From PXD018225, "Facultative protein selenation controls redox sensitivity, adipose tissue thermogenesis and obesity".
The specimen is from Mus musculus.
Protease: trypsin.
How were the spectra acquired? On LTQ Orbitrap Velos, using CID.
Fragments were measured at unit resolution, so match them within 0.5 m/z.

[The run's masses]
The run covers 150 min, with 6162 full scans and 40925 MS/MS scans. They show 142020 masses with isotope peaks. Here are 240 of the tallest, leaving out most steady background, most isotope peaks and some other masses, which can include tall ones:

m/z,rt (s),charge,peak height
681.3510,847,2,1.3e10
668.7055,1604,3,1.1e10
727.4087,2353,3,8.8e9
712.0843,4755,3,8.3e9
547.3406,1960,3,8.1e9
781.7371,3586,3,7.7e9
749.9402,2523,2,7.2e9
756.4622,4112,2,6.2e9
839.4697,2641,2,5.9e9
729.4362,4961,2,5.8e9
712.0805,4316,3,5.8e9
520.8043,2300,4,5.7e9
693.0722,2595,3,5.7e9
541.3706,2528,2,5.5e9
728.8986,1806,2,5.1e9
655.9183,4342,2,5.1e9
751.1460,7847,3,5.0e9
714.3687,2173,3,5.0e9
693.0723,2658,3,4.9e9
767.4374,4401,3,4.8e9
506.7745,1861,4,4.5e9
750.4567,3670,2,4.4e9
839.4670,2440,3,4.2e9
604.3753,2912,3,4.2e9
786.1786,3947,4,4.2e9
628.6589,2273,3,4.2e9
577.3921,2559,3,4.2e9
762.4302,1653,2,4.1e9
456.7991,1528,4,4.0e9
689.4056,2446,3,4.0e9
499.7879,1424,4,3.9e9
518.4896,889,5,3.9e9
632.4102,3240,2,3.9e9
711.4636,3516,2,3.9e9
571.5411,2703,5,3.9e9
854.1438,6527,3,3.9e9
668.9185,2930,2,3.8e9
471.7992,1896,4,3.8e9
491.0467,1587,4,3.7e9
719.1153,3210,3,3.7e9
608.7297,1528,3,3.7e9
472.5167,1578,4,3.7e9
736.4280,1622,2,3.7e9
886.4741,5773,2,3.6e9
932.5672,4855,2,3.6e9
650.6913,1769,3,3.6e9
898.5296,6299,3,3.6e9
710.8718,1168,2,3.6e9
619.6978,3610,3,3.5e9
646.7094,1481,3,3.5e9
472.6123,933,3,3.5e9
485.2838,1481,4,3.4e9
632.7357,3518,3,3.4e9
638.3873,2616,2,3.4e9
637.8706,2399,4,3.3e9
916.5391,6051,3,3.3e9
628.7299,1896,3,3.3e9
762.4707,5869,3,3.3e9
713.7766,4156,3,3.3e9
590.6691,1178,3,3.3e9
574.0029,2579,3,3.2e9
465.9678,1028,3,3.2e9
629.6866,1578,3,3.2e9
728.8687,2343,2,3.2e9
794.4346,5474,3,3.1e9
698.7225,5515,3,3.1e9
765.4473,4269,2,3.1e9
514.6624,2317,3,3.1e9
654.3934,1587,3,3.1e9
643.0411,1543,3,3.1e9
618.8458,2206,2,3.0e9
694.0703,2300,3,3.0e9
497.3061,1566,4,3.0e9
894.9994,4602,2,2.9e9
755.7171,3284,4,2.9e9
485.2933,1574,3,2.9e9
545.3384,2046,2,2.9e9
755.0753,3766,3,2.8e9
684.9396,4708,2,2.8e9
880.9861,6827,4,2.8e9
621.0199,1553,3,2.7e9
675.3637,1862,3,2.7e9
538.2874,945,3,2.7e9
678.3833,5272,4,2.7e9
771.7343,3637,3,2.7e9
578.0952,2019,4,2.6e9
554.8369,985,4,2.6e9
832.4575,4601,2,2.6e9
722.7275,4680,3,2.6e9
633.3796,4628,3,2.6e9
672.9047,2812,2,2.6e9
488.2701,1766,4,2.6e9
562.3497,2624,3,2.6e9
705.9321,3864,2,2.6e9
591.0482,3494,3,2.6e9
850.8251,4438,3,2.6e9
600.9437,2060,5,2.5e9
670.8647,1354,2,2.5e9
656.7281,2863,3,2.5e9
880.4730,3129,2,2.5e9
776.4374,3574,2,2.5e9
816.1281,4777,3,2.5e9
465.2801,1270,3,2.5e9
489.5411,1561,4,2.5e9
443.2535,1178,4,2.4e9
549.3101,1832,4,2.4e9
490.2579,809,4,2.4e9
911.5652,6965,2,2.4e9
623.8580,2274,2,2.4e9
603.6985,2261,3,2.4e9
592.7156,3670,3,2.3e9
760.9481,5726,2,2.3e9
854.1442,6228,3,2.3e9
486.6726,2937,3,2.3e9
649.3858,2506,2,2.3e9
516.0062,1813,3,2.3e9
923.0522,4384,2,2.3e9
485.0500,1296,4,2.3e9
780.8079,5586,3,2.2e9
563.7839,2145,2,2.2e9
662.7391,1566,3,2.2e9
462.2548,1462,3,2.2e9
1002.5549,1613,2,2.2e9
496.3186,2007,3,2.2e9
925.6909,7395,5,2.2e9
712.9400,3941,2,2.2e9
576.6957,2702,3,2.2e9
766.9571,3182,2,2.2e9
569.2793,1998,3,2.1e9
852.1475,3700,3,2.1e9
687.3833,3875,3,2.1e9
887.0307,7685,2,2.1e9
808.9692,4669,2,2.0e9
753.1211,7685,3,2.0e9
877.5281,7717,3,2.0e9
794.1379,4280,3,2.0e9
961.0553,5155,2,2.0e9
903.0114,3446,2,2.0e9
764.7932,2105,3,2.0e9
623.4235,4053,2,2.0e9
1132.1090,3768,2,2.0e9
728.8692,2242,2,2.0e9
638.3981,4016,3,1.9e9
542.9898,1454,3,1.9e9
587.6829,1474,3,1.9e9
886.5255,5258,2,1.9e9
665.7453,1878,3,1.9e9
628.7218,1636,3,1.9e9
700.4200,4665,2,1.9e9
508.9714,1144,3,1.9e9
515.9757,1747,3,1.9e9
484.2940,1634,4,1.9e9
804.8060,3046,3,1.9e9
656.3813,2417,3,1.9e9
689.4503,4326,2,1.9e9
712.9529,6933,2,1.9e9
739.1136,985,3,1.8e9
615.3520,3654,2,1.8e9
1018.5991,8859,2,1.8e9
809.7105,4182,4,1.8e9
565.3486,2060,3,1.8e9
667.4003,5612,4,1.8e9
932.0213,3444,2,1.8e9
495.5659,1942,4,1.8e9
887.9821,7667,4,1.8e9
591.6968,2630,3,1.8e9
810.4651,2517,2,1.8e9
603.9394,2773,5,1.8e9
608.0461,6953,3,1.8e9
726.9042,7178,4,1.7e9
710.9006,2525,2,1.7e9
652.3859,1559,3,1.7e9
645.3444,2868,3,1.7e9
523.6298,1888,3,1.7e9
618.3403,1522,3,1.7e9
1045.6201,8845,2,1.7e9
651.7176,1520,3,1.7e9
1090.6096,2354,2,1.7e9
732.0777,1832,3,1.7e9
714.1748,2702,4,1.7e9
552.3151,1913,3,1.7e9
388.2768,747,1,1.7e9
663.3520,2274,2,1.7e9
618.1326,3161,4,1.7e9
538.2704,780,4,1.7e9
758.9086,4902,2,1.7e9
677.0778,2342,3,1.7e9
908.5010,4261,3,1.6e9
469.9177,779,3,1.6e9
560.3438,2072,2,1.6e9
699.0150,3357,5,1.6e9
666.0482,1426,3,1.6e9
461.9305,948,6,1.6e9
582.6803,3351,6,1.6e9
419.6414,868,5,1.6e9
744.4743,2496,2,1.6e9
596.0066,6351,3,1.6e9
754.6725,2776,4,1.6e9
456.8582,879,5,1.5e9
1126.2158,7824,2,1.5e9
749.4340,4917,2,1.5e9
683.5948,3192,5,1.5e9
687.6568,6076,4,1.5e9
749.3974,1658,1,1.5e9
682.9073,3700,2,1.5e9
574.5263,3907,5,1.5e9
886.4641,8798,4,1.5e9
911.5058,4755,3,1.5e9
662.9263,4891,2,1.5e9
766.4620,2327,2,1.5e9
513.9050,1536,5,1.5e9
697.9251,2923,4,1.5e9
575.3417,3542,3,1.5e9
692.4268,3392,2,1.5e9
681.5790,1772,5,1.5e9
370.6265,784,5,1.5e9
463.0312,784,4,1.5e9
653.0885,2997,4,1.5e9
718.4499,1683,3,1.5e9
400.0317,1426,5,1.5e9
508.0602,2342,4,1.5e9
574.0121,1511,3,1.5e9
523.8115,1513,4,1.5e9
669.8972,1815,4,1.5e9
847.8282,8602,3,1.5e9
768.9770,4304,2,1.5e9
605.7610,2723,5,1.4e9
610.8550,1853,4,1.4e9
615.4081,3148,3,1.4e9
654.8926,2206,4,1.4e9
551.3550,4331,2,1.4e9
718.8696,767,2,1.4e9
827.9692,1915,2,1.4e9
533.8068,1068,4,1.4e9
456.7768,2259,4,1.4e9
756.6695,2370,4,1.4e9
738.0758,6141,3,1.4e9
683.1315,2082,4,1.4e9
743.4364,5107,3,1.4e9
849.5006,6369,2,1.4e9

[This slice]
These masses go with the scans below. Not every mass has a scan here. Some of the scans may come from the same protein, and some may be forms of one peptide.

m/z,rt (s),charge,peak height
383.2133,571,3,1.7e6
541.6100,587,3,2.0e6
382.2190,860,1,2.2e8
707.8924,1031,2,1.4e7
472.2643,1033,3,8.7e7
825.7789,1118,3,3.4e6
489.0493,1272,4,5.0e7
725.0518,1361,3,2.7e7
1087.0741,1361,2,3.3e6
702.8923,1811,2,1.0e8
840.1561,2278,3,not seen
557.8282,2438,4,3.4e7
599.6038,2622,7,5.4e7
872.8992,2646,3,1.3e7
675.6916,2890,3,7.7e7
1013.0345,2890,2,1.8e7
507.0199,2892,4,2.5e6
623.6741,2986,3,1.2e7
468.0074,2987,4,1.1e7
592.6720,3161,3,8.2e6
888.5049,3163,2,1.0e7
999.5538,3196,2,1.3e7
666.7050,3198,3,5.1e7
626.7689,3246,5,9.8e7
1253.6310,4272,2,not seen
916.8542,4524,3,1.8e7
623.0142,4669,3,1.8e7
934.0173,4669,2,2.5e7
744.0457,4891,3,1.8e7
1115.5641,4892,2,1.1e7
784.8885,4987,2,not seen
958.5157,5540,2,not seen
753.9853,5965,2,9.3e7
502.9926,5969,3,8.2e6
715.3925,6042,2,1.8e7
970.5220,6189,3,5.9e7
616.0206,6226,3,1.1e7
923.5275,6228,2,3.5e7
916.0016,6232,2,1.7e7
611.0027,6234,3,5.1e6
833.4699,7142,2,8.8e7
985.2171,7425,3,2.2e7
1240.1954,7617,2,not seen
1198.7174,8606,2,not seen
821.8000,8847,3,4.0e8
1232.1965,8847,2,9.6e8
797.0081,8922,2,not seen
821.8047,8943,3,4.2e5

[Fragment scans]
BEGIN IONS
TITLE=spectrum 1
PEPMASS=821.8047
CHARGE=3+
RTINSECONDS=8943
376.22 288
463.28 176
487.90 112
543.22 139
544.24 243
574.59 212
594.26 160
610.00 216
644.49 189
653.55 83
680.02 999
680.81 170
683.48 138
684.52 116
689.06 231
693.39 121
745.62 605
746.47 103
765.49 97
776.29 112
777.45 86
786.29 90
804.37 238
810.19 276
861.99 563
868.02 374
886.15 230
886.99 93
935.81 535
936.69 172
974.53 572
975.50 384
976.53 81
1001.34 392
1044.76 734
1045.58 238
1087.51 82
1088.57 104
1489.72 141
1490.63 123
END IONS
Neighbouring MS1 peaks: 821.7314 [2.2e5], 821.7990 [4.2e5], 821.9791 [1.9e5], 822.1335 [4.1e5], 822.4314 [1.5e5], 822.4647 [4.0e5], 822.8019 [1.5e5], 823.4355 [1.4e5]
Peptide candidates:
#1 [TMT6plex]-YAIC[Nethylmaleimide]SALAASALPALVMSK[TMT6plex]	0.90
From: Large ribosomal subunit protein uL4 (Rpl4, Q9D8E6)
Peaks accounted for: [(376.22, "y1"), (463.28, "y2"), (487.90, "y7++"), (544.24, "y8++"), (594.26, "y3"), (610.00, "b9++"), (644.49, "b10-H2O++"), (653.55, "b10++"), (680.02, "b11-H2O++"), (689.06, "b11++"), (693.39, "y4"), (745.62, "b12++"), (786.29, "y14++"), (886.15, "b15++"), (935.81, "b16++"), (974.53, "y7"), (975.50, "y7 isotope"), (1001.34, "b17++"), (1044.76, "b18++"), (1087.51, "y8"), (1489.72, "b12"), (1490.63, "b12 isotope")]

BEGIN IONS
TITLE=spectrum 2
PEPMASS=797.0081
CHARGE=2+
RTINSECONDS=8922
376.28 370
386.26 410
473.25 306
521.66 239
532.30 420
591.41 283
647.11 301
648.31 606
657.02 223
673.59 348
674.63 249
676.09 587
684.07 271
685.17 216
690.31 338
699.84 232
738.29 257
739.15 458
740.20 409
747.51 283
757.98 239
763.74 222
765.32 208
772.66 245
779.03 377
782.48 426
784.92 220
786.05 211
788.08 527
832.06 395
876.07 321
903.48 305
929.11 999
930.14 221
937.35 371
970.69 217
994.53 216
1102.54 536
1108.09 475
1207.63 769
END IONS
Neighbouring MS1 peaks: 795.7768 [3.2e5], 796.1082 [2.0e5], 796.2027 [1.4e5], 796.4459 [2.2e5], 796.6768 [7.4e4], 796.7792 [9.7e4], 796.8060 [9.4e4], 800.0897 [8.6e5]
Peptide candidates:
#1 [TMT6plex]-M[Oxidation]EALGK[TMT6plex]LK[TMT6plex]	0.40
#2 [TMT6plex]-RRPAPSALARLR	0.05
The evidence is split between these peptides.
From: Endoplasmic reticulum-Golgi intermediate compartment protein 3 (Ergic3, Q9CQE7), if the peptide is right
Peaks accounted for, assuming the first: [(376.28, "y1"), (690.31, "b4"), (747.51, "b5"), (788.08, "parent-H2O++"), (903.48, "y4")]

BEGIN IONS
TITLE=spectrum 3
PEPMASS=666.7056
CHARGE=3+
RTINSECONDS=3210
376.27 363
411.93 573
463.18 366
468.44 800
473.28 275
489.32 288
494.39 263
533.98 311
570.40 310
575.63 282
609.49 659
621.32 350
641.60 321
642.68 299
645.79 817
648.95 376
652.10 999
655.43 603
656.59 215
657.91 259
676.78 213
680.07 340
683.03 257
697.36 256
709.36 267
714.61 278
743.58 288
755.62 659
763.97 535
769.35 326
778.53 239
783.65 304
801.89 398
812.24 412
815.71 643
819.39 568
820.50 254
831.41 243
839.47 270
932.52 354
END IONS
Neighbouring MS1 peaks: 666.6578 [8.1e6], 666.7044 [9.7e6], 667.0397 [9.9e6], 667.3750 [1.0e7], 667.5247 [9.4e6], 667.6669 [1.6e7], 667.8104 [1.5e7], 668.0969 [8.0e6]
Peptide candidates:
#1 [TMT6plex]-QDVHLLMTNC[Nethylmaleimide]IK[TMT6plex]	0.99
From: AP-1 complex subunit gamma-1 (Ap1g1, P22892)
Peaks accounted for: [(376.27, "y1"), (411.93, "b5++"), (468.44, "b6++"), (473.28, "b2"), (489.32, "y2"), (533.98, "b7++"), (641.60, "b9++"), (645.79, "y8++"), (709.36, "b4"), (755.62, "b10++"), (812.24, "b11++"), (831.41, "y4"), (932.52, "y5")]

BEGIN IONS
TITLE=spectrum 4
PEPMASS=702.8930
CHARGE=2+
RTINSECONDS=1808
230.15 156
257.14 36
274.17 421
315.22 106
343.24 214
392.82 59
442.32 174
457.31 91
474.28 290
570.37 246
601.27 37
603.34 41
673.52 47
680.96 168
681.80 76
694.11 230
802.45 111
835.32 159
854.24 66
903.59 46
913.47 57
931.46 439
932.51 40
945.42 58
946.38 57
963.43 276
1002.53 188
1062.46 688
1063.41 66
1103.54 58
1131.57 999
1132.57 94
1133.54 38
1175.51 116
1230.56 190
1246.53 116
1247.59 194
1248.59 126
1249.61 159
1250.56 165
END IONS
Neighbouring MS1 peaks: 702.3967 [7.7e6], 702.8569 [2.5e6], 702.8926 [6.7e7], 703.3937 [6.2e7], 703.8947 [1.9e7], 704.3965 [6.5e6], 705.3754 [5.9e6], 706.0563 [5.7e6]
Peptide candidates:
#1 [TMT6plex]-IVQMTEAEVR	0.99
From: Serine/threonine-protein phosphatase PP1-beta catalytic subunit (Ppp1cb, P62141)
Peaks accounted for: [(257.14, "y2-NH3"), (274.17, "y2"), (315.22, "a1"), (343.24, "b1"), (442.32, "b2"), (457.31, "y4-NH3"), (474.28, "y4"), (570.37, "b3"), (603.34, "y5"), (673.52, "a4"), (694.11, "parent-H2O++"), (802.45, "b5"), (835.32, "y7"), (903.59, "a6"), (913.47, "b6-H2O"), (931.46, "b6"), (932.51, "b6 isotope"), (945.42, "y8-H2O"), (963.43, "y8"), (1002.53, "b7"), (1062.46, "y9"), (1063.41, "y9 isotope"), (1103.54, "a8"), (1131.57, "b8"), (1132.57, "b8 isotope"), (1230.56, "b9")]

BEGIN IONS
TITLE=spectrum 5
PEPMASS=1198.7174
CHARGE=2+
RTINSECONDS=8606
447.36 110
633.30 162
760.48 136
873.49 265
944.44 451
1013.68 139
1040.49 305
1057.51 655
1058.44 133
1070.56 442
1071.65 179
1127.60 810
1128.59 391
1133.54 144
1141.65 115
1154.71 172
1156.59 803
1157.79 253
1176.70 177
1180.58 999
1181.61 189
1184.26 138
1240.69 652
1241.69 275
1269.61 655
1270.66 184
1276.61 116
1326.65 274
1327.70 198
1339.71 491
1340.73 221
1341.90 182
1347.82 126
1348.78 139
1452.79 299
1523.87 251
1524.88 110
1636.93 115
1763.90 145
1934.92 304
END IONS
Peptide candidates:
#1 [TMT6plex]-MTPSNIAIVLGPNLLWAK[TMT6plex]	0.99
From: Rho GTPase-activating protein 17 (Arhgap17, Q3UIA2)
Peaks accounted for: [(447.36, "y2"), (633.30, "y3"), (760.48, "b5"), (873.49, "b6"), (944.44, "b7"), (1040.49, "b8-NH3"), (1057.51, "b8"), (1058.44, "b8 isotope"), (1070.56, "y7"), (1071.65, "y7 isotope"), (1127.60, "y8"), (1128.59, "y8 isotope"), (1156.59, "b9"), (1240.69, "y9"), (1241.69, "y9 isotope"), (1269.61, "b10"), (1270.66, "b10 isotope"), (1326.65, "b11"), (1327.70, "b11 isotope"), (1339.71, "y10"), (1340.73, "y10 isotope"), (1452.79, "y11"), (1523.87, "y12"), (1524.88, "y12 isotope"), (1636.93, "y13"), (1763.90, "b15"), (1934.92, "y16")]

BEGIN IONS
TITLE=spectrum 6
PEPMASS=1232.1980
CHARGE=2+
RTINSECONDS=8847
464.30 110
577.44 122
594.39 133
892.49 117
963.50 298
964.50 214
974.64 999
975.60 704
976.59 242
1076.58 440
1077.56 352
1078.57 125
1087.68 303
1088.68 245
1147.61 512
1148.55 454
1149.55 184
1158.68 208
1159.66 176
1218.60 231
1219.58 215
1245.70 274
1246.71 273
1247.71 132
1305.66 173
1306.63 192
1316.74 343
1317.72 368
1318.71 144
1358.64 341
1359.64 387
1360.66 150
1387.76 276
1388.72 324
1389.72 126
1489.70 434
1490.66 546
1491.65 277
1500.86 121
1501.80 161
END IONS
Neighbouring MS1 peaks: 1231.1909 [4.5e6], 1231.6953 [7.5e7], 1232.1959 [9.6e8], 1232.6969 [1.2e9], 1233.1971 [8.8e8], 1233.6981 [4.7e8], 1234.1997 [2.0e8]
The same neutral mass as scan 1, in a different charge state, but 2 min earlier. Shared peaks include that scan's b12, y3, y7 and y8.
Peptide candidates:
#1 [TMT6plex]-YAIC[Nethylmaleimide]SALAASALPALVMSK[TMT6plex]	0.99
From: Large ribosomal subunit protein uL4 (Rpl4, Q9D8E6)
Peaks accounted for: [(464.30, "b2"), (577.44, "b3"), (594.39, "y3"), (892.49, "b5"), (963.50, "b6"), (964.50, "b6 isotope"), (974.64, "y7"), (975.60, "y7 isotope"), (1076.58, "b7"), (1077.56, "b7 isotope"), (1087.68, "y8"), (1088.68, "y8 isotope"), (1147.61, "b8"), (1148.55, "b8 isotope"), (1158.68, "y9"), (1159.66, "y9 isotope"), (1218.60, "b9"), (1219.58, "b9 isotope"), (1245.70, "y10"), (1305.66, "b10"), (1316.74, "y11"), (1358.64, "b11-H2O"), (1387.76, "y12"), (1489.70, "b12"), (1500.86, "y13")]

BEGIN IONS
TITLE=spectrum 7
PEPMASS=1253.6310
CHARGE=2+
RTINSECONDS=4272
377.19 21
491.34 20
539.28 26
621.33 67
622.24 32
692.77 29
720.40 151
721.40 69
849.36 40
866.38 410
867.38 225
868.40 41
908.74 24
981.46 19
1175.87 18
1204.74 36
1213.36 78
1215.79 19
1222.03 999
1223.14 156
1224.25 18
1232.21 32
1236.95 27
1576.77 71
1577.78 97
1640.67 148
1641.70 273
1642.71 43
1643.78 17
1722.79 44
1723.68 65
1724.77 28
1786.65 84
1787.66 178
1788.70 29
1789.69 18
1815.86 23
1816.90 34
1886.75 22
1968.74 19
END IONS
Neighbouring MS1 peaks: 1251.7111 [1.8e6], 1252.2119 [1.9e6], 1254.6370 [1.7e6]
Peptide candidates:
#1 [TMT6plex]-FIMVPSGNM[Oxidation]GVFDPTEIHNR	0.90
From: Protein cornichon homolog 4 (Cnih4, Q9CX13)
Peaks accounted for: [(377.19, "b1"), (539.28, "y4"), (621.33, "b3"), (622.24, "b3 isotope"), (720.40, "b4"), (721.40, "b4 isotope"), (849.36, "y7-NH3"), (866.38, "y7"), (867.38, "y7 isotope"), (981.46, "y8"), (1204.74, "b9-H2O"), (1640.67, "b13"), (1786.65, "y16")]

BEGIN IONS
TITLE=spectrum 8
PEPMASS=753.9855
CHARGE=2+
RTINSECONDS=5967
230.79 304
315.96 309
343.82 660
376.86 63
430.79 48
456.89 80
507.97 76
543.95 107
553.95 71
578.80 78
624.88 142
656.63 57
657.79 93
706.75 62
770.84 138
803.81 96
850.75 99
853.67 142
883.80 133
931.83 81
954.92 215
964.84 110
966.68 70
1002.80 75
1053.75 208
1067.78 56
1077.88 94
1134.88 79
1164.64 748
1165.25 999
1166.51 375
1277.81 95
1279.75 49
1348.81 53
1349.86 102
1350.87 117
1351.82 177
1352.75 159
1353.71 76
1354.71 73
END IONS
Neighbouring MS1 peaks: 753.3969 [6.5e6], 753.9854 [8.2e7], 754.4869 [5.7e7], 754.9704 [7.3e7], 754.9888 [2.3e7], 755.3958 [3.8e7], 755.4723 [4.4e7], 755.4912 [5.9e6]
Peptide candidates:
#1 [TMT6plex]-LPIAILNIGPTR	0.99
From: NAD-dependent protein lipoamidase sirtuin-4, mitochondrial (Sirt4, Q8R216)
Peaks accounted for: [(376.86, "y7-H2O++"), (624.88, "b4"), (657.79, "y6"), (770.84, "y7"), (850.75, "b6"), (883.80, "y8"), (954.92, "y9"), (964.84, "b7"), (1067.78, "y10"), (1077.88, "b8"), (1134.88, "b9"), (1164.64, "y11")]

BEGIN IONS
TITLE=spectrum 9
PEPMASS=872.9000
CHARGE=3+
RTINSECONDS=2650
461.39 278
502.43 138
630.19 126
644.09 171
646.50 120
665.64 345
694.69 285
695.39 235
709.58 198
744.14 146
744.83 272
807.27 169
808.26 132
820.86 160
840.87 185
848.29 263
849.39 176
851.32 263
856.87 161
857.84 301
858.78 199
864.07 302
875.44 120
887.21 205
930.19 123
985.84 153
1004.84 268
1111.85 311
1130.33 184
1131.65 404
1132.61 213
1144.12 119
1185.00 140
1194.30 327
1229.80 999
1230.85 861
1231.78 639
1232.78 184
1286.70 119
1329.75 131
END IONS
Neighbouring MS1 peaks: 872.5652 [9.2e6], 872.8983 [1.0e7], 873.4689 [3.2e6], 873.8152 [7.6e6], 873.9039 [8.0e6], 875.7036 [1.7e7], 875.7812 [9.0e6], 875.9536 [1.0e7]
Peptide candidates:
#1 [TMT6plex]-VGFLK[TMT6plex]PVSPK[TMT6plex]PTSLTK[TMT6plex] picked at isotope +1	0.75
From: FYN-binding protein 1 (Fyb1, O35601), if the peptide is right
Peaks accounted for: [(502.43, "b5++"), (644.09, "b8++"), (646.50, "b4"), (665.64, "y8++"), (695.39, "y13+++"), (807.27, "y11++"), (875.44, "y6"), (985.84, "y12++"), (1004.84, "b13-H2O++"), (1111.85, "b15-H2O++"), (1144.12, "y15++"), (1286.70, "b8"), (1329.75, "y8")]

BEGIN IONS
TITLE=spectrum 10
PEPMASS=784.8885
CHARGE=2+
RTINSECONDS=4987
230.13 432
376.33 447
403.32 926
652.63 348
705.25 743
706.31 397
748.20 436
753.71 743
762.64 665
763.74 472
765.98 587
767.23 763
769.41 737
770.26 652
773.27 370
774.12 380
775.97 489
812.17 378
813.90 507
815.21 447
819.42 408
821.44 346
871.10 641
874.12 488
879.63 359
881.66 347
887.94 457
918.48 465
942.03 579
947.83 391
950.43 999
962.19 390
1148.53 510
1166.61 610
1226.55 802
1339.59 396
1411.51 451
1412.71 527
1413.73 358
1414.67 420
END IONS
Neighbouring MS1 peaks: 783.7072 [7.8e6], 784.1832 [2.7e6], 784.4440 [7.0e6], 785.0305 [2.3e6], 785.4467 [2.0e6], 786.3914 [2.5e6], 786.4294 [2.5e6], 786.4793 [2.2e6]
Peptide candidates:
#1 [TMT6plex]-LFESMLSEC[Nethylmaleimide]R	0.90
From: Signal recognition particle subunit SRP68 (Srp68, Q8BMA6)
Peaks accounted for: [(403.32, "y2"), (775.97, "parent-H2O++"), (819.42, "b5-H2O"), (950.43, "y7"), (1166.61, "b8"), (1226.55, "y9")]

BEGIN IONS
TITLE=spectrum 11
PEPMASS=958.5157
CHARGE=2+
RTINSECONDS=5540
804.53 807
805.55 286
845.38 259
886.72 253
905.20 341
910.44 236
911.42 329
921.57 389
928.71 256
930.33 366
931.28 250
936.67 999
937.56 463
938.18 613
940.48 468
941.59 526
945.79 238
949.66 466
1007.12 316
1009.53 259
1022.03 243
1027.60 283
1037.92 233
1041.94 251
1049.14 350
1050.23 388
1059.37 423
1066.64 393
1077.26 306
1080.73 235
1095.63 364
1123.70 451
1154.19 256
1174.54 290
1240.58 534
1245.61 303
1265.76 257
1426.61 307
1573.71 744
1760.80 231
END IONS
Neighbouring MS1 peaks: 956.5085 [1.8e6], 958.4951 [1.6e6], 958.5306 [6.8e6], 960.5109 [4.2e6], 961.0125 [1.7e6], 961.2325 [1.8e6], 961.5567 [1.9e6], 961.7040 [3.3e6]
Peptide candidates:
#1 [TMT6plex]-LEAQAYTAYLSGMLR	0.99
From: Signal recognition particle subunit SRP68 (Srp68, Q8BMA6)
Peaks accounted for: [(910.44, "y8"), (949.66, "parent-H2O++"), (1174.54, "y10"), (1240.58, "b9"), (1245.61, "y11"), (1573.71, "y14")]

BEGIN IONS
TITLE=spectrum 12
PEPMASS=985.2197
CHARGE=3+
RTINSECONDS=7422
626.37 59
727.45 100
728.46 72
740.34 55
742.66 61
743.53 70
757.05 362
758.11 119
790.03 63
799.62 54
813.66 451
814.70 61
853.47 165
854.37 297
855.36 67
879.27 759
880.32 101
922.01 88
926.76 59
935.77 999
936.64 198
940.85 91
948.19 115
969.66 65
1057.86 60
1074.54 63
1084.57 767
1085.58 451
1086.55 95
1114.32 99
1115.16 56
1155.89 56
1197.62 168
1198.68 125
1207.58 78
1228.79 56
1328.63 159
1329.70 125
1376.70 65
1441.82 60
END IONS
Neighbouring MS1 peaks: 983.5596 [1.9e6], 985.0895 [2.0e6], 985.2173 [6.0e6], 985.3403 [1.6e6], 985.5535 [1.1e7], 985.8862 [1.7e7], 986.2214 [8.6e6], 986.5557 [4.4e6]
Peptide candidates:
#1 [TMT6plex]-GGALLTSTSGPGFHLMLPFITSYK[TMT6plex]	0.90
From: Erlin-2 (Erlin2, Q8BFZ9)
Peaks accounted for: [(626.37, "y3"), (727.45, "y4"), (757.05, "b14++"), (790.03, "y11++"), (813.66, "b15++"), (854.37, "y12-H2O++"), (879.27, "b16++"), (935.77, "b17++"), (940.85, "y14++"), (1074.54, "b10"), (1084.57, "y7"), (1085.58, "y7 isotope"), (1114.32, "b20++"), (1197.62, "y8"), (1198.68, "y8 isotope"), (1228.79, "b12"), (1328.63, "y9"), (1329.70, "y9 isotope"), (1441.82, "y10")]

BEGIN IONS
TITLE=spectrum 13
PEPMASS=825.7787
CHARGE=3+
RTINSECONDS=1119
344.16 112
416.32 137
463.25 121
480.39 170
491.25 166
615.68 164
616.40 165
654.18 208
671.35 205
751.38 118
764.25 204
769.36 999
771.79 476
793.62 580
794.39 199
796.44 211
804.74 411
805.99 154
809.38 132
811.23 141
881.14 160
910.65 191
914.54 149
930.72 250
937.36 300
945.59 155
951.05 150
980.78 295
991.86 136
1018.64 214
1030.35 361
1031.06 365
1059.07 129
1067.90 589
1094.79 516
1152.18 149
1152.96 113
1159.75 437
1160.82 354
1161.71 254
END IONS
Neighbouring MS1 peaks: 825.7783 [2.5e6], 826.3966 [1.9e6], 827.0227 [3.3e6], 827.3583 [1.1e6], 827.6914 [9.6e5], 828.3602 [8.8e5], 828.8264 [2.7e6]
Peptide candidates:
#1 [TMT6plex]-ADAEAGK[TMT6plex]EQTATEQAVEIR	0.90
From: Apolipoprotein B receptor (Apobr, Q8VBT6)
Peaks accounted for: [(416.32, "b2"), (616.40, "b4"), (881.14, "b13++"), (930.72, "y15++"), (945.59, "y8"), (980.78, "b15++"), (1030.35, "b16++ or y17++"), (1094.79, "b17++")]

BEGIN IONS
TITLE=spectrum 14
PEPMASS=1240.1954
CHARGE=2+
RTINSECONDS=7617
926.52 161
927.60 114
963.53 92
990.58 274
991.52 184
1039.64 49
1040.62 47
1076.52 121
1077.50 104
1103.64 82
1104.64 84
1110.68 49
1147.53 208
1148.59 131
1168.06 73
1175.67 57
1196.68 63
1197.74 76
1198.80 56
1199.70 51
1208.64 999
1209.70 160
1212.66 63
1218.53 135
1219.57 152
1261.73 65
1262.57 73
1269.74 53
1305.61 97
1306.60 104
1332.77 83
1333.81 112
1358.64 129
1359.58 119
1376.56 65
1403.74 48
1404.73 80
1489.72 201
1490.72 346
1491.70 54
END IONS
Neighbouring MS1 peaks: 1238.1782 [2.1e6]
Against scan 1, this peptide measures about 15.98 Da heavier. Recurring here: scan 1's b12. Moved by the same mass: scan 1's y7 to 990.58, y8 to 1103.64.
Peptide candidates:
#1 [TMT6plex]-YAIC[Nethylmaleimide]SALAASALPALVM[Oxidation]SK[TMT6plex]	0.90
From: Large ribosomal subunit protein uL4 (Rpl4, Q9D8E6)
Peaks accounted for: [(963.53, "b6"), (990.58, "y7"), (991.52, "y7 isotope"), (1076.52, "b7"), (1077.50, "b7 isotope"), (1103.64, "y8"), (1147.53, "b8"), (1148.59, "b8 isotope"), (1218.53, "b9"), (1261.73, "y10"), (1305.61, "b10"), (1332.77, "y11"), (1358.64, "b11-H2O"), (1359.58, "b11-H2O isotope"), (1376.56, "b11"), (1403.74, "y12"), (1489.72, "b12")]

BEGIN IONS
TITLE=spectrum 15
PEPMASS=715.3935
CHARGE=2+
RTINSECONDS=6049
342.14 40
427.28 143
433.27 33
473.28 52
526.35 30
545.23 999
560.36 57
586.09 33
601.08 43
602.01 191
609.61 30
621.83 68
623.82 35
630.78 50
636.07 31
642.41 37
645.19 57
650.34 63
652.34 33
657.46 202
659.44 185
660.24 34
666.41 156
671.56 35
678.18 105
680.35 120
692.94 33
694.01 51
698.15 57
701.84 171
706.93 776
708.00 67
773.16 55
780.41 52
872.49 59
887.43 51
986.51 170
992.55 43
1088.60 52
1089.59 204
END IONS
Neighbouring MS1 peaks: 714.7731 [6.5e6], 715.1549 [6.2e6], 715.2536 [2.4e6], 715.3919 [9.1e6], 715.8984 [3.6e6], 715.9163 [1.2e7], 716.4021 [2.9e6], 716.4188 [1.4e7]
Peptide candidates: unidentified

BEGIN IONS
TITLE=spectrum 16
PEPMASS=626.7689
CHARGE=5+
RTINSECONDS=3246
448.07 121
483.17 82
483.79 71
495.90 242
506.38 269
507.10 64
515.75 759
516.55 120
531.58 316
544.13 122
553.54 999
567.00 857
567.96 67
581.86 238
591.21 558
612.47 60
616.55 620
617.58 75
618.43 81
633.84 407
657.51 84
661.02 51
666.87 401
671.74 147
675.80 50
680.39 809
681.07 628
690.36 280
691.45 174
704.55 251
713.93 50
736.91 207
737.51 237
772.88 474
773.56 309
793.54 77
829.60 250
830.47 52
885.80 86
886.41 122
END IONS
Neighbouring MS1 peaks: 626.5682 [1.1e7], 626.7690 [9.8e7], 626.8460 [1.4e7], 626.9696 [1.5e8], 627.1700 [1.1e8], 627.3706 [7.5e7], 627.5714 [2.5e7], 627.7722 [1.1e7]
Peptide candidates: unidentified

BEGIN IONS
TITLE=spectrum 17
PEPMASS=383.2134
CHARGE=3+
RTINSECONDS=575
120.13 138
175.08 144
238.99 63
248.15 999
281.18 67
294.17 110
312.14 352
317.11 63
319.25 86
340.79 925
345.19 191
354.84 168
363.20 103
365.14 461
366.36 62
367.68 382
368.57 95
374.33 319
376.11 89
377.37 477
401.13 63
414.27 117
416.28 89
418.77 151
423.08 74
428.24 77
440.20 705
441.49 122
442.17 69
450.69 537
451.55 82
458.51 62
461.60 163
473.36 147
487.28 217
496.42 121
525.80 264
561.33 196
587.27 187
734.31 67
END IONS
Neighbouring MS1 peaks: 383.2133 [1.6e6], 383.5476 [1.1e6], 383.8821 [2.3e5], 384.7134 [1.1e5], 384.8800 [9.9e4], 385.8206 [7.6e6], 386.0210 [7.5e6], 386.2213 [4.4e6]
Peptide candidates:
#1 [TMT6plex]-PSFFQHR	0.99
From: Transmembrane 9 superfamily member 3 (Tm9sf3, Q9ET30)
Peaks accounted for: [(120.13, "Imm-F"), (175.08, "y1"), (281.18, "b3++"), (294.17, "y4++ or y2-H2O"), (312.14, "y2"), (354.84, "b4++"), (367.68, "y5++"), (377.37, "parent-H2O+++"), (414.27, "b2"), (418.77, "b5++"), (440.20, "y3"), (487.28, "b6++"), (561.33, "b3"), (587.27, "y4"), (734.31, "y5")]

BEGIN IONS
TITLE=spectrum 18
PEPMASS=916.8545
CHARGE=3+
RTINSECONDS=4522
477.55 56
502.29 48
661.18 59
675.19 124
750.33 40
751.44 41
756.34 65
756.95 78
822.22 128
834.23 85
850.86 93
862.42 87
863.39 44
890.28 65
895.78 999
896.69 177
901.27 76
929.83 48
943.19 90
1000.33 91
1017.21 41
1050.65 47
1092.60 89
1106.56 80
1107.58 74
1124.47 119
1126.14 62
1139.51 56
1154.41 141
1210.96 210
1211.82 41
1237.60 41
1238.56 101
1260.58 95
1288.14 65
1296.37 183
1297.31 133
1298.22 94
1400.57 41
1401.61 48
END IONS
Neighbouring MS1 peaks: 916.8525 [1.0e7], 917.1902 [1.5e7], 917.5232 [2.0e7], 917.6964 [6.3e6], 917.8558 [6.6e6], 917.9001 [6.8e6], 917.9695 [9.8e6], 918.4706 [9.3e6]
Peptide candidates:
#1 [TMT6plex]-VLGPK[TMT6plex]PQGIYMGWLTTSGSAAR	0.99
From: Major facilitator superfamily domain-containing protein 8 (Mfsd8, Q8BH31)
Peaks accounted for: [(477.55, "b5++"), (675.19, "b9++"), (750.33, "y8"), (822.22, "b11++"), (850.86, "b12++"), (1000.33, "b14++"), (1092.60, "b16-NH3++ or b16-H2O++"), (1106.56, "y11"), (1154.41, "y20++"), (1210.96, "y21++"), (1237.60, "y12"), (1400.57, "y13")]

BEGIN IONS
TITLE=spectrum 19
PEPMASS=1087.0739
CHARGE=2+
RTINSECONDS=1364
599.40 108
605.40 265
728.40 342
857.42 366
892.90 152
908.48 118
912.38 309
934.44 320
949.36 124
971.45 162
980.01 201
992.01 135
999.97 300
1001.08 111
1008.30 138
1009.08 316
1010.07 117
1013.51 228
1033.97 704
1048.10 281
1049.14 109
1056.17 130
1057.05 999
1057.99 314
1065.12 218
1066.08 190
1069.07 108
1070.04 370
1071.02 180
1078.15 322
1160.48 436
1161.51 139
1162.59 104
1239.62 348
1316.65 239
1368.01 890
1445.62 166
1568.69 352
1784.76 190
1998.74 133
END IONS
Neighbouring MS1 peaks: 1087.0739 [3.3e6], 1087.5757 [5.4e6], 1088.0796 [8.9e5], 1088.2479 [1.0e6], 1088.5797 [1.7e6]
Peptide candidates:
#1 [TMT6plex]-QLQEERPELSESELTR	0.99
From: Nucleolar transcription factor 1 (Ubtf, P25976)
Peaks accounted for: [(599.40, "b3"), (605.40, "y5"), (728.40, "b4"), (857.42, "b5"), (892.90, "b13++"), (908.48, "y15++"), (934.44, "y8"), (949.36, "b14++"), (999.97, "b15++"), (1013.51, "b6"), (1078.15, "parent-H2O++"), (1160.48, "y10"), (1161.51, "y10 isotope"), (1239.62, "b8"), (1316.65, "y11"), (1445.62, "y12"), (1568.69, "b11"), (1784.76, "b13")]

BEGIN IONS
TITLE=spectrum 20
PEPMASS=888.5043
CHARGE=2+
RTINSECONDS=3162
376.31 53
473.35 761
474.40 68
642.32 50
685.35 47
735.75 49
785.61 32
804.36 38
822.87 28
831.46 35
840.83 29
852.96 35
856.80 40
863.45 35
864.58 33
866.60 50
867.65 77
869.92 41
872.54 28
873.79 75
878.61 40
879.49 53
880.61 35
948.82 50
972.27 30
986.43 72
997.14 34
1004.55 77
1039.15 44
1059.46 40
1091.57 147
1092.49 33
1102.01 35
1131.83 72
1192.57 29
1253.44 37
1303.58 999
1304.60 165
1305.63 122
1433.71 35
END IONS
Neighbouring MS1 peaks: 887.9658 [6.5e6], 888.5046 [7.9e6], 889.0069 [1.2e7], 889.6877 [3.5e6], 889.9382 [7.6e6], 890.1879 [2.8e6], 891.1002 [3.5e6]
Peptide candidates:
#1 [TMT6plex]-LTSWSSLSPDPK[TMT6plex]	0.99
From: Xylosyltransferase 2 (Xylt2, Q9EPL0)
Peaks accounted for: [(376.31, "y1"), (473.35, "y2"), (474.40, "y2 isotope"), (685.35, "y4"), (804.36, "b5"), (863.45, "a6"), (879.49, "parent-H2O++"), (986.43, "b7-H2O"), (1004.55, "b7"), (1059.46, "y8"), (1091.57, "b8"), (1092.49, "b8 isotope"), (1303.58, "b10"), (1304.60, "b10 isotope"), (1433.71, "y11")]

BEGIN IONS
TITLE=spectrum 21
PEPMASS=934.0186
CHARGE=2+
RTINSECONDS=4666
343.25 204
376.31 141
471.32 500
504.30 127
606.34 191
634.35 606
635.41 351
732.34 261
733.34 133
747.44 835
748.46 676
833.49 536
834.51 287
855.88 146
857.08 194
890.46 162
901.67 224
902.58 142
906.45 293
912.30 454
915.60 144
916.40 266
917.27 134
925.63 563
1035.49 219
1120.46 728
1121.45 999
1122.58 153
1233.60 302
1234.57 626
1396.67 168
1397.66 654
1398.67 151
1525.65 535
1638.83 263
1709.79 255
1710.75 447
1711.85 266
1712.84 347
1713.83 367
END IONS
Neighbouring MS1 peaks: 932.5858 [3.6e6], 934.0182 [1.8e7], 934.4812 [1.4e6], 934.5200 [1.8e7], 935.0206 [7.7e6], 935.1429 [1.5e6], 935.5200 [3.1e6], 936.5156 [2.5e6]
Peptide candidates:
#1 [TMT6plex]-LQYLWTTC[Nethylmaleimide]QK[TMT6plex]	0.99
From: Rho GTPase-activating protein 17 (Arhgap17, Q3UIA2)
Peaks accounted for: [(343.25, "b1"), (376.31, "y1"), (471.32, "b2"), (504.30, "y2"), (606.34, "a3"), (634.35, "b3"), (732.34, "y3"), (733.34, "y3 isotope"), (747.44, "b4"), (833.49, "y4"), (834.51, "y4 isotope"), (915.60, "b5-H2O"), (916.40, "b5-NH3 or y5-H2O"), (1120.46, "y6"), (1233.60, "y7"), (1396.67, "y8")]

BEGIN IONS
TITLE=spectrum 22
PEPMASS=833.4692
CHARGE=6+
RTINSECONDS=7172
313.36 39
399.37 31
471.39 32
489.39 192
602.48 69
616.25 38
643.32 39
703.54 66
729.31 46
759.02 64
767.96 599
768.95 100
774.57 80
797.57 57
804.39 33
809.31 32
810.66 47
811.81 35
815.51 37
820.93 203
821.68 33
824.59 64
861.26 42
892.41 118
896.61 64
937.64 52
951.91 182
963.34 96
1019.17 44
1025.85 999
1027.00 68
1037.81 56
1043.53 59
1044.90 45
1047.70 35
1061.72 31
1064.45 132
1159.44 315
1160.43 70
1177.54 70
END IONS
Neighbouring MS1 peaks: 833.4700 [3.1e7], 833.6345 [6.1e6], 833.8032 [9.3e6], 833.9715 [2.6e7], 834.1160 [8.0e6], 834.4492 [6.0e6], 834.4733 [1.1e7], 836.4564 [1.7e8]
Peptide candidates: no peptide assigned

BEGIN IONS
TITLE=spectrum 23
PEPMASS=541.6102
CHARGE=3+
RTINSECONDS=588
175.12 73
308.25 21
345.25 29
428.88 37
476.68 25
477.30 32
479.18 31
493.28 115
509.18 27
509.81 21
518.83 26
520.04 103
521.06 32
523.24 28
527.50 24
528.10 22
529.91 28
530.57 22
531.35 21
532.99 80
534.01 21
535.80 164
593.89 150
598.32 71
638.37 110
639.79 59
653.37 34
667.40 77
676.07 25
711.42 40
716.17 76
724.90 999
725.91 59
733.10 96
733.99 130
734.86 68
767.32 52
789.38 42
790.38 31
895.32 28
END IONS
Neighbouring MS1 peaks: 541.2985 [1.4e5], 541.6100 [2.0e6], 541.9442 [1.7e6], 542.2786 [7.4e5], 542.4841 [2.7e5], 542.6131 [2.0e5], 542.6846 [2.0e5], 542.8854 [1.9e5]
Peptide candidates:
#1 [TMT6plex]-DRNIQESNFDR	0.99
From: Transmembrane emp24 domain-containing protein 5 (Tmed5, Q9CXE7)
Peaks accounted for: [(175.12, "y1"), (308.25, "b3++"), (345.25, "b1"), (428.88, "b5++"), (493.28, "b6++"), (535.80, "parent-H2O+++"), (593.89, "b8++"), (598.32, "b3-NH3"), (638.37, "y5"), (639.79, "y10++"), (667.40, "b9++"), (711.42, "b4-NH3"), (724.90, "b10++"), (767.32, "y6"), (895.32, "y7")]

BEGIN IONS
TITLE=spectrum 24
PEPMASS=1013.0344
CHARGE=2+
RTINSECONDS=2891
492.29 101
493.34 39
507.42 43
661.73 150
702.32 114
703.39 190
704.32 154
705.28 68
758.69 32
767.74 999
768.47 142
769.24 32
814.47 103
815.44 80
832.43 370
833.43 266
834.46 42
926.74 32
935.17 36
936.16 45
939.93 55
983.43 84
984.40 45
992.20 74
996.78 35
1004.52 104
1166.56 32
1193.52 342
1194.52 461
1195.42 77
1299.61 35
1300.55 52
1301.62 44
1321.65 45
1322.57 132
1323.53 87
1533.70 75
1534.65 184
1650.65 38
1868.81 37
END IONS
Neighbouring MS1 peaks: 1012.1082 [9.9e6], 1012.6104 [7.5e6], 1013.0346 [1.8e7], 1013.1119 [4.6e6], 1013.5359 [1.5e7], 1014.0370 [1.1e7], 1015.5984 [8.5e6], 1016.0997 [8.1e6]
Peptide candidates:
#1 [TMT6plex]-FDPDRFADEPVMK[TMT6plex]	0.90
From: Cytochrome P450 20A1 (Cyp20a1, Q8BKE6)
Peaks accounted for: [(492.29, "b2"), (493.34, "b2 isotope"), (507.42, "y2"), (661.73, "b9++ or y9++"), (703.39, "y4"), (704.32, "b4"), (705.28, "b4 isotope"), (767.74, "y11++"), (814.47, "y5-H2O"), (832.43, "y5"), (1193.52, "b8"), (1321.65, "y9"), (1322.57, "b9"), (1323.53, "b9 isotope"), (1533.70, "y11")]

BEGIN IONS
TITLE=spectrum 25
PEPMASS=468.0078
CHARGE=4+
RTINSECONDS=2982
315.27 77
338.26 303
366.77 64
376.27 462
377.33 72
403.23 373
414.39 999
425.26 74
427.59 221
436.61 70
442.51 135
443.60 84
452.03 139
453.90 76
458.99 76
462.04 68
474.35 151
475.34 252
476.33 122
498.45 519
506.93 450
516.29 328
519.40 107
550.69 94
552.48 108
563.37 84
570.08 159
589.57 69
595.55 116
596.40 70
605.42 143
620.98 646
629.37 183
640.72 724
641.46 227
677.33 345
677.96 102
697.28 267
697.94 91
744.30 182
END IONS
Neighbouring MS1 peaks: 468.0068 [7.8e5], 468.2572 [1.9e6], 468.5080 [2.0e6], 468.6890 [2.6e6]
Peptide candidates:
#1 [TMT6plex]-FLNRHDLDLIC[Nethylmaleimide]R	0.98
From: Serine/threonine-protein phosphatase PP1-beta catalytic subunit (Ppp1cb, P62141)
Peaks accounted for: [(315.27, "y4++"), (338.26, "b6+++"), (376.27, "b7+++"), (403.23, "y2"), (414.39, "b8+++"), (506.93, "b6++"), (516.29, "y3"), (563.37, "b7++"), (620.98, "b8++"), (629.37, "y4"), (677.33, "b9++"), (744.30, "y5")]

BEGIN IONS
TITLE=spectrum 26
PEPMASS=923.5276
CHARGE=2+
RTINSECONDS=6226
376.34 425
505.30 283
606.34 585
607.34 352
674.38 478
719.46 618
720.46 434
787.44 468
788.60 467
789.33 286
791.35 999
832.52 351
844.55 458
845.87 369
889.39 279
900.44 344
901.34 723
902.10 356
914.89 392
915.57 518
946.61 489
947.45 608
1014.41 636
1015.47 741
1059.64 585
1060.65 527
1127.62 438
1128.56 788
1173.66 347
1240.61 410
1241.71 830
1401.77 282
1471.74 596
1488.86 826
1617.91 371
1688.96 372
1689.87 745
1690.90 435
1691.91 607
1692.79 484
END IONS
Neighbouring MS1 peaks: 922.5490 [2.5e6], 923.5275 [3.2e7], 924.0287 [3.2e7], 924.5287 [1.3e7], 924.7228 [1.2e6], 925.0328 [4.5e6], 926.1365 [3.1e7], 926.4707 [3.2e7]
Peptide candidates:
#1 [TMT6plex]-ESC[Nethylmaleimide]ILNLLTEK[TMT6plex]	0.99
From: Nitric oxide-associated protein 1 (Noa1, Q9JJG9)
Peaks accounted for: [(376.34, "y1"), (505.30, "y2"), (606.34, "y3"), (674.38, "b3"), (719.46, "y4"), (787.44, "b4"), (832.52, "y5"), (900.44, "b5"), (914.89, "parent-H2O++"), (946.61, "y6"), (1014.41, "b6"), (1059.64, "y7"), (1127.62, "b7"), (1240.61, "b8")]

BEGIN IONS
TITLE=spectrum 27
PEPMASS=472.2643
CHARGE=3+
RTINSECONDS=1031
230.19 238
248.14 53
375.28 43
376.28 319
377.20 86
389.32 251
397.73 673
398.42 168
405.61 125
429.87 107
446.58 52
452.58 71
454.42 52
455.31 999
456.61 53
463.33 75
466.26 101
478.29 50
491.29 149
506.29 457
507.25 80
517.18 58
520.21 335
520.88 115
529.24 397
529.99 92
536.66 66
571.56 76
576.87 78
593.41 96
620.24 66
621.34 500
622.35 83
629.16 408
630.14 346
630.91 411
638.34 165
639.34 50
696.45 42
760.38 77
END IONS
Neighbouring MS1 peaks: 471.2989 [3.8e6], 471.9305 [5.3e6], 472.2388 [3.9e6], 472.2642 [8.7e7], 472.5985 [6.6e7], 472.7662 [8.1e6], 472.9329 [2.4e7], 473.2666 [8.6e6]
Peptide candidates:
#1 [TMT6plex]-FEDRFDK[TMT6plex]	0.95
From: Transmembrane 9 superfamily member 3 (Tm9sf3, Q9ET30)
Peaks accounted for: [(376.28, "y1"), (389.32, "b4++"), (397.73, "y4++"), (455.31, "y5++"), (466.26, "parent-H2O+++"), (478.29, "a2"), (491.29, "y2"), (506.29, "b2"), (507.25, "b2 isotope"), (520.21, "b6++ or y6++"), (621.34, "b3"), (622.35, "b3 isotope"), (638.34, "y3"), (639.34, "y3 isotope"), (760.38, "b4-NH3")]

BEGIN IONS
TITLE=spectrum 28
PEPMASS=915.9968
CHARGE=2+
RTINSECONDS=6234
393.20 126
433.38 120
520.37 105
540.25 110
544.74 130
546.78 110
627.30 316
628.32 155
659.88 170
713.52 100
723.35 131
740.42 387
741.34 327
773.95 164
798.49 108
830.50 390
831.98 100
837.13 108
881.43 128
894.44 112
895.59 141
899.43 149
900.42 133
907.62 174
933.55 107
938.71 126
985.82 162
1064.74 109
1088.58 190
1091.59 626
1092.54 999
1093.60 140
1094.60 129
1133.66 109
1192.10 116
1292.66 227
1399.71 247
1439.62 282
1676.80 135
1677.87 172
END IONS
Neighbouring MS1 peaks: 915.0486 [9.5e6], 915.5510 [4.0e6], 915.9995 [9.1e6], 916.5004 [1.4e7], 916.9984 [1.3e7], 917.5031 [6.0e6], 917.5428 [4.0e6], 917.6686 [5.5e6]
Peptide candidates:
#1 [TMT6plex]-YFSLPFC[Nethylmaleimide]VGSK[TMT6plex]	0.95
From: Transmembrane 9 superfamily member 3 (Tm9sf3, Q9ET30)
Peaks accounted for: [(393.20, "b1"), (520.37, "y3"), (540.25, "b2"), (546.78, "y7++"), (627.30, "b3"), (628.32, "b3 isotope"), (740.42, "b4"), (830.50, "y5-NH3"), (1091.59, "y7")]

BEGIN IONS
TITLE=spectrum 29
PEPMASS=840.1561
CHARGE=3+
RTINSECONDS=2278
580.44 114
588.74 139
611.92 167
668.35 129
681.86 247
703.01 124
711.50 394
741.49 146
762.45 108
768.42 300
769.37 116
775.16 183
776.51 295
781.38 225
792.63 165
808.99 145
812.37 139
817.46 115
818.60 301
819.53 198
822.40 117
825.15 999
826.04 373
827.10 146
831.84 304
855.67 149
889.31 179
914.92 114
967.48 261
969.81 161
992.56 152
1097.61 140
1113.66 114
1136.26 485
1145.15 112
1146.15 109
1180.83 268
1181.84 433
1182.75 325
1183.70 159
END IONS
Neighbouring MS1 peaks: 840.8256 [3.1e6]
Peptide candidates:
#1 [TMT6plex]-VQQALAEGAPK[TMT6plex]PEPEQVIR	0.90
From: Isoform 2 of Probable E3 ubiquitin-protein ligase DTX2 (Dtx2, Q8R3P2-2)
Peaks accounted for: [(711.50, "y10++"), (741.49, "y6"), (776.51, "b11++"), (825.15, "b12++"), (967.48, "y8"), (1097.61, "b9")]

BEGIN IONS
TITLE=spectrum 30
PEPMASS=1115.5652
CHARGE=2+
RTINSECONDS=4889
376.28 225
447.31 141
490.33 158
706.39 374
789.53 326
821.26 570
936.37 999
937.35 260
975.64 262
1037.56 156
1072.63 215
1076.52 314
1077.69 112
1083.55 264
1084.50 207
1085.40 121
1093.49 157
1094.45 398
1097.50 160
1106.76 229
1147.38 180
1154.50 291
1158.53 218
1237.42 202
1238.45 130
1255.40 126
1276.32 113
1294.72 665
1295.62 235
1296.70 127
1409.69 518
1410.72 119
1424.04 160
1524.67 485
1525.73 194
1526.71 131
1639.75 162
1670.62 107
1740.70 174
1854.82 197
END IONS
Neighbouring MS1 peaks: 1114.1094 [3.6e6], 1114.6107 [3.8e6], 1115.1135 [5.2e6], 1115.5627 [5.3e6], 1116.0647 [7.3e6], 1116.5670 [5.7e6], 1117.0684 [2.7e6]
Peptide candidates:
#1 [TMT6plex]-METDDDFATWTQLAK[TMT6plex]	0.99
From: Protein O-linked-mannose beta-1,2-N-acetylglucosaminyltransferase 1 (Pomgnt1, Q91X88)
Peaks accounted for: [(376.28, "y1"), (447.31, "y2"), (490.33, "b2"), (706.39, "b4"), (789.53, "y5"), (821.26, "b5"), (936.37, "b6"), (937.35, "b6 isotope"), (975.64, "y6"), (1076.52, "y7"), (1077.69, "y7 isotope"), (1083.55, "b7"), (1084.50, "b7 isotope"), (1106.76, "parent-H2O++"), (1147.38, "y8"), (1154.50, "b8"), (1237.42, "b9-H2O"), (1238.45, "b9-H2O isotope"), (1255.40, "b9"), (1294.72, "y9"), (1295.62, "y9 isotope"), (1409.69, "y10"), (1410.72, "y10 isotope"), (1524.67, "y11"), (1525.73, "y11 isotope"), (1639.75, "y12"), (1670.62, "b12"), (1740.70, "y13"), (1854.82, "b14")]

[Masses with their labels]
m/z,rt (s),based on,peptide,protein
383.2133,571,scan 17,[TMT6plex]-PSFFQHR,Tm9sf3
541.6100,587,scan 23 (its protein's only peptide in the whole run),[TMT6plex]-DRNIQESNFDR,Tmed5 (rests on one peptide)
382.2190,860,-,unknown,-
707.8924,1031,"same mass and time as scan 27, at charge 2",[TMT6plex]-FEDRFDK[TMT6plex],Tm9sf3
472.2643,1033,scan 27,[TMT6plex]-FEDRFDK[TMT6plex],Tm9sf3
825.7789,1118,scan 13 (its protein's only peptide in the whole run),[TMT6plex]-ADAEAGK[TMT6plex]EQTATEQAVEIR,Apobr (rests on one peptide)
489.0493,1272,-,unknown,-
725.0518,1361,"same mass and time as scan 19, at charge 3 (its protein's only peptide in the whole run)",[TMT6plex]-QLQEERPELSESELTR,Ubtf (rests on one peptide)
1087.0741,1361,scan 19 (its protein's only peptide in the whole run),[TMT6plex]-QLQEERPELSESELTR,Ubtf (rests on one peptide)
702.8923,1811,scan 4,[TMT6plex]-IVQMTEAEVR,Ppp1cb
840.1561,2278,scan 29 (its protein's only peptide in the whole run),[TMT6plex]-VQQALAEGAPK[TMT6plex]PEPEQVIR,Dtx2 (rests on one peptide)
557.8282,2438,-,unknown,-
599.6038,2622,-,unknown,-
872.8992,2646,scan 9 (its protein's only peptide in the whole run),[TMT6plex]-VGFLK[TMT6plex]PVSPK[TMT6plex]PTSLTK[TMT6plex] picked at isotope +1 (uncertain),"Fyb1, if the peptide is right (rests on one peptide)"
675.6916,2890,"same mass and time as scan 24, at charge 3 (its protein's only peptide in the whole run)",[TMT6plex]-FDPDRFADEPVMK[TMT6plex],Cyp20a1 (rests on one peptide)
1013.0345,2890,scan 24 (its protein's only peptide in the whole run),[TMT6plex]-FDPDRFADEPVMK[TMT6plex],Cyp20a1 (rests on one peptide)
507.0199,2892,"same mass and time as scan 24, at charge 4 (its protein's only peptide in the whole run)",[TMT6plex]-FDPDRFADEPVMK[TMT6plex],Cyp20a1 (rests on one peptide)
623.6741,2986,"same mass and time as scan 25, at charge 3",[TMT6plex]-FLNRHDLDLIC[Nethylmaleimide]R,Ppp1cb
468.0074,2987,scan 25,[TMT6plex]-FLNRHDLDLIC[Nethylmaleimide]R,Ppp1cb
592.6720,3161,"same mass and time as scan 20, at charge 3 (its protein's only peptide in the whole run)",[TMT6plex]-LTSWSSLSPDPK[TMT6plex],Xylt2 (rests on one peptide)
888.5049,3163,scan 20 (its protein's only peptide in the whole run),[TMT6plex]-LTSWSSLSPDPK[TMT6plex],Xylt2 (rests on one peptide)
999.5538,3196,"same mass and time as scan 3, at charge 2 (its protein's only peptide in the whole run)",[TMT6plex]-QDVHLLMTNC[Nethylmaleimide]IK[TMT6plex],Ap1g1 (rests on one peptide)
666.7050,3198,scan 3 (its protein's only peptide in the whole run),[TMT6plex]-QDVHLLMTNC[Nethylmaleimide]IK[TMT6plex],Ap1g1 (rests on one peptide)
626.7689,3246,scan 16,unknown,-
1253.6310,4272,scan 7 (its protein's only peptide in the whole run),[TMT6plex]-FIMVPSGNM[Oxidation]GVFDPTEIHNR,Cnih4 (rests on one peptide)
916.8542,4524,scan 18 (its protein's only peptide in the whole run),[TMT6plex]-VLGPK[TMT6plex]PQGIYMGWLTTSGSAAR,Mfsd8 (rests on one peptide)
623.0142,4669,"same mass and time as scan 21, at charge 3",[TMT6plex]-LQYLWTTC[Nethylmaleimide]QK[TMT6plex],Arhgap17
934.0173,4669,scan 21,[TMT6plex]-LQYLWTTC[Nethylmaleimide]QK[TMT6plex],Arhgap17
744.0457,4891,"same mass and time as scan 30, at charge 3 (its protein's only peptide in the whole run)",[TMT6plex]-METDDDFATWTQLAK[TMT6plex],Pomgnt1 (rests on one peptide)
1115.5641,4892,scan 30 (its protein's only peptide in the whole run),[TMT6plex]-METDDDFATWTQLAK[TMT6plex],Pomgnt1 (rests on one peptide)
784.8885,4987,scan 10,[TMT6plex]-LFESMLSEC[Nethylmaleimide]R,Srp68
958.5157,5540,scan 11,[TMT6plex]-LEAQAYTAYLSGMLR,Srp68
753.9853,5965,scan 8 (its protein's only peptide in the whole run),[TMT6plex]-LPIAILNIGPTR,Sirt4 (rests on one peptide)
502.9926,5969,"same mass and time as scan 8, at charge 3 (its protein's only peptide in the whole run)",[TMT6plex]-LPIAILNIGPTR,Sirt4 (rests on one peptide)
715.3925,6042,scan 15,unknown,-
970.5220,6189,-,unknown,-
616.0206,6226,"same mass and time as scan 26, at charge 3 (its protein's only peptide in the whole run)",[TMT6plex]-ESC[Nethylmaleimide]ILNLLTEK[TMT6plex],Noa1 (rests on one peptide)
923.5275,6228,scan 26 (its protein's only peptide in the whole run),[TMT6plex]-ESC[Nethylmaleimide]ILNLLTEK[TMT6plex],Noa1 (rests on one peptide)
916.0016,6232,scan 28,[TMT6plex]-YFSLPFC[Nethylmaleimide]VGSK[TMT6plex],Tm9sf3
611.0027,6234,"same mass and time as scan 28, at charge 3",[TMT6plex]-YFSLPFC[Nethylmaleimide]VGSK[TMT6plex],Tm9sf3
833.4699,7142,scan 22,unknown,-
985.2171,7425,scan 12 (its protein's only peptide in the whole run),[TMT6plex]-GGALLTSTSGPGFHLMLPFITSYK[TMT6plex],Erlin2 (rests on one peptide)
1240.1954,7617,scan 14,[TMT6plex]-YAIC[Nethylmaleimide]SALAASALPALVM[Oxidation]SK[TMT6plex],Rpl4
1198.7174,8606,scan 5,[TMT6plex]-MTPSNIAIVLGPNLLWAK[TMT6plex],Arhgap17
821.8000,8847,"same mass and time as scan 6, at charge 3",[TMT6plex]-YAIC[Nethylmaleimide]SALAASALPALVMSK[TMT6plex],Rpl4
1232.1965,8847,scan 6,[TMT6plex]-YAIC[Nethylmaleimide]SALAASALPALVMSK[TMT6plex],Rpl4
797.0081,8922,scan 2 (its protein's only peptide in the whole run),[TMT6plex]-M[Oxidation]EALGK[TMT6plex]LK[TMT6plex] (only a guess),"Ergic3, if the peptide is right (rests on one peptide)"
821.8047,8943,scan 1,[TMT6plex]-YAIC[Nethylmaleimide]SALAASALPALVMSK[TMT6plex],Rpl4

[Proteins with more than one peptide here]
- Scans 4 and 25: 2 peptides of Serine/threonine-protein phosphatase PP1-beta catalytic subunit (Ppp1cb, P62141). These scans cover residues 26-35 and 234-245 of its 327 residues.
- Scans 5 and 21: 2 peptides of Rho GTPase-activating protein 17 (Arhgap17, Q3UIA2). These scans cover residues 357-366 and 394-411 of its 846 residues.
- Scans 10 and 11: 2 peptides of Signal recognition particle subunit SRP68 (Srp68, Q8BMA6). These scans cover residues 183-197 and 335-344 of its 625 residues.
- Scans 17, 27 and 28: 3 peptides of Transmembrane 9 superfamily member 3 (Tm9sf3, Q9ET30). These scans cover residues 58-68, 202-208 and 212-218 of its 587 residues.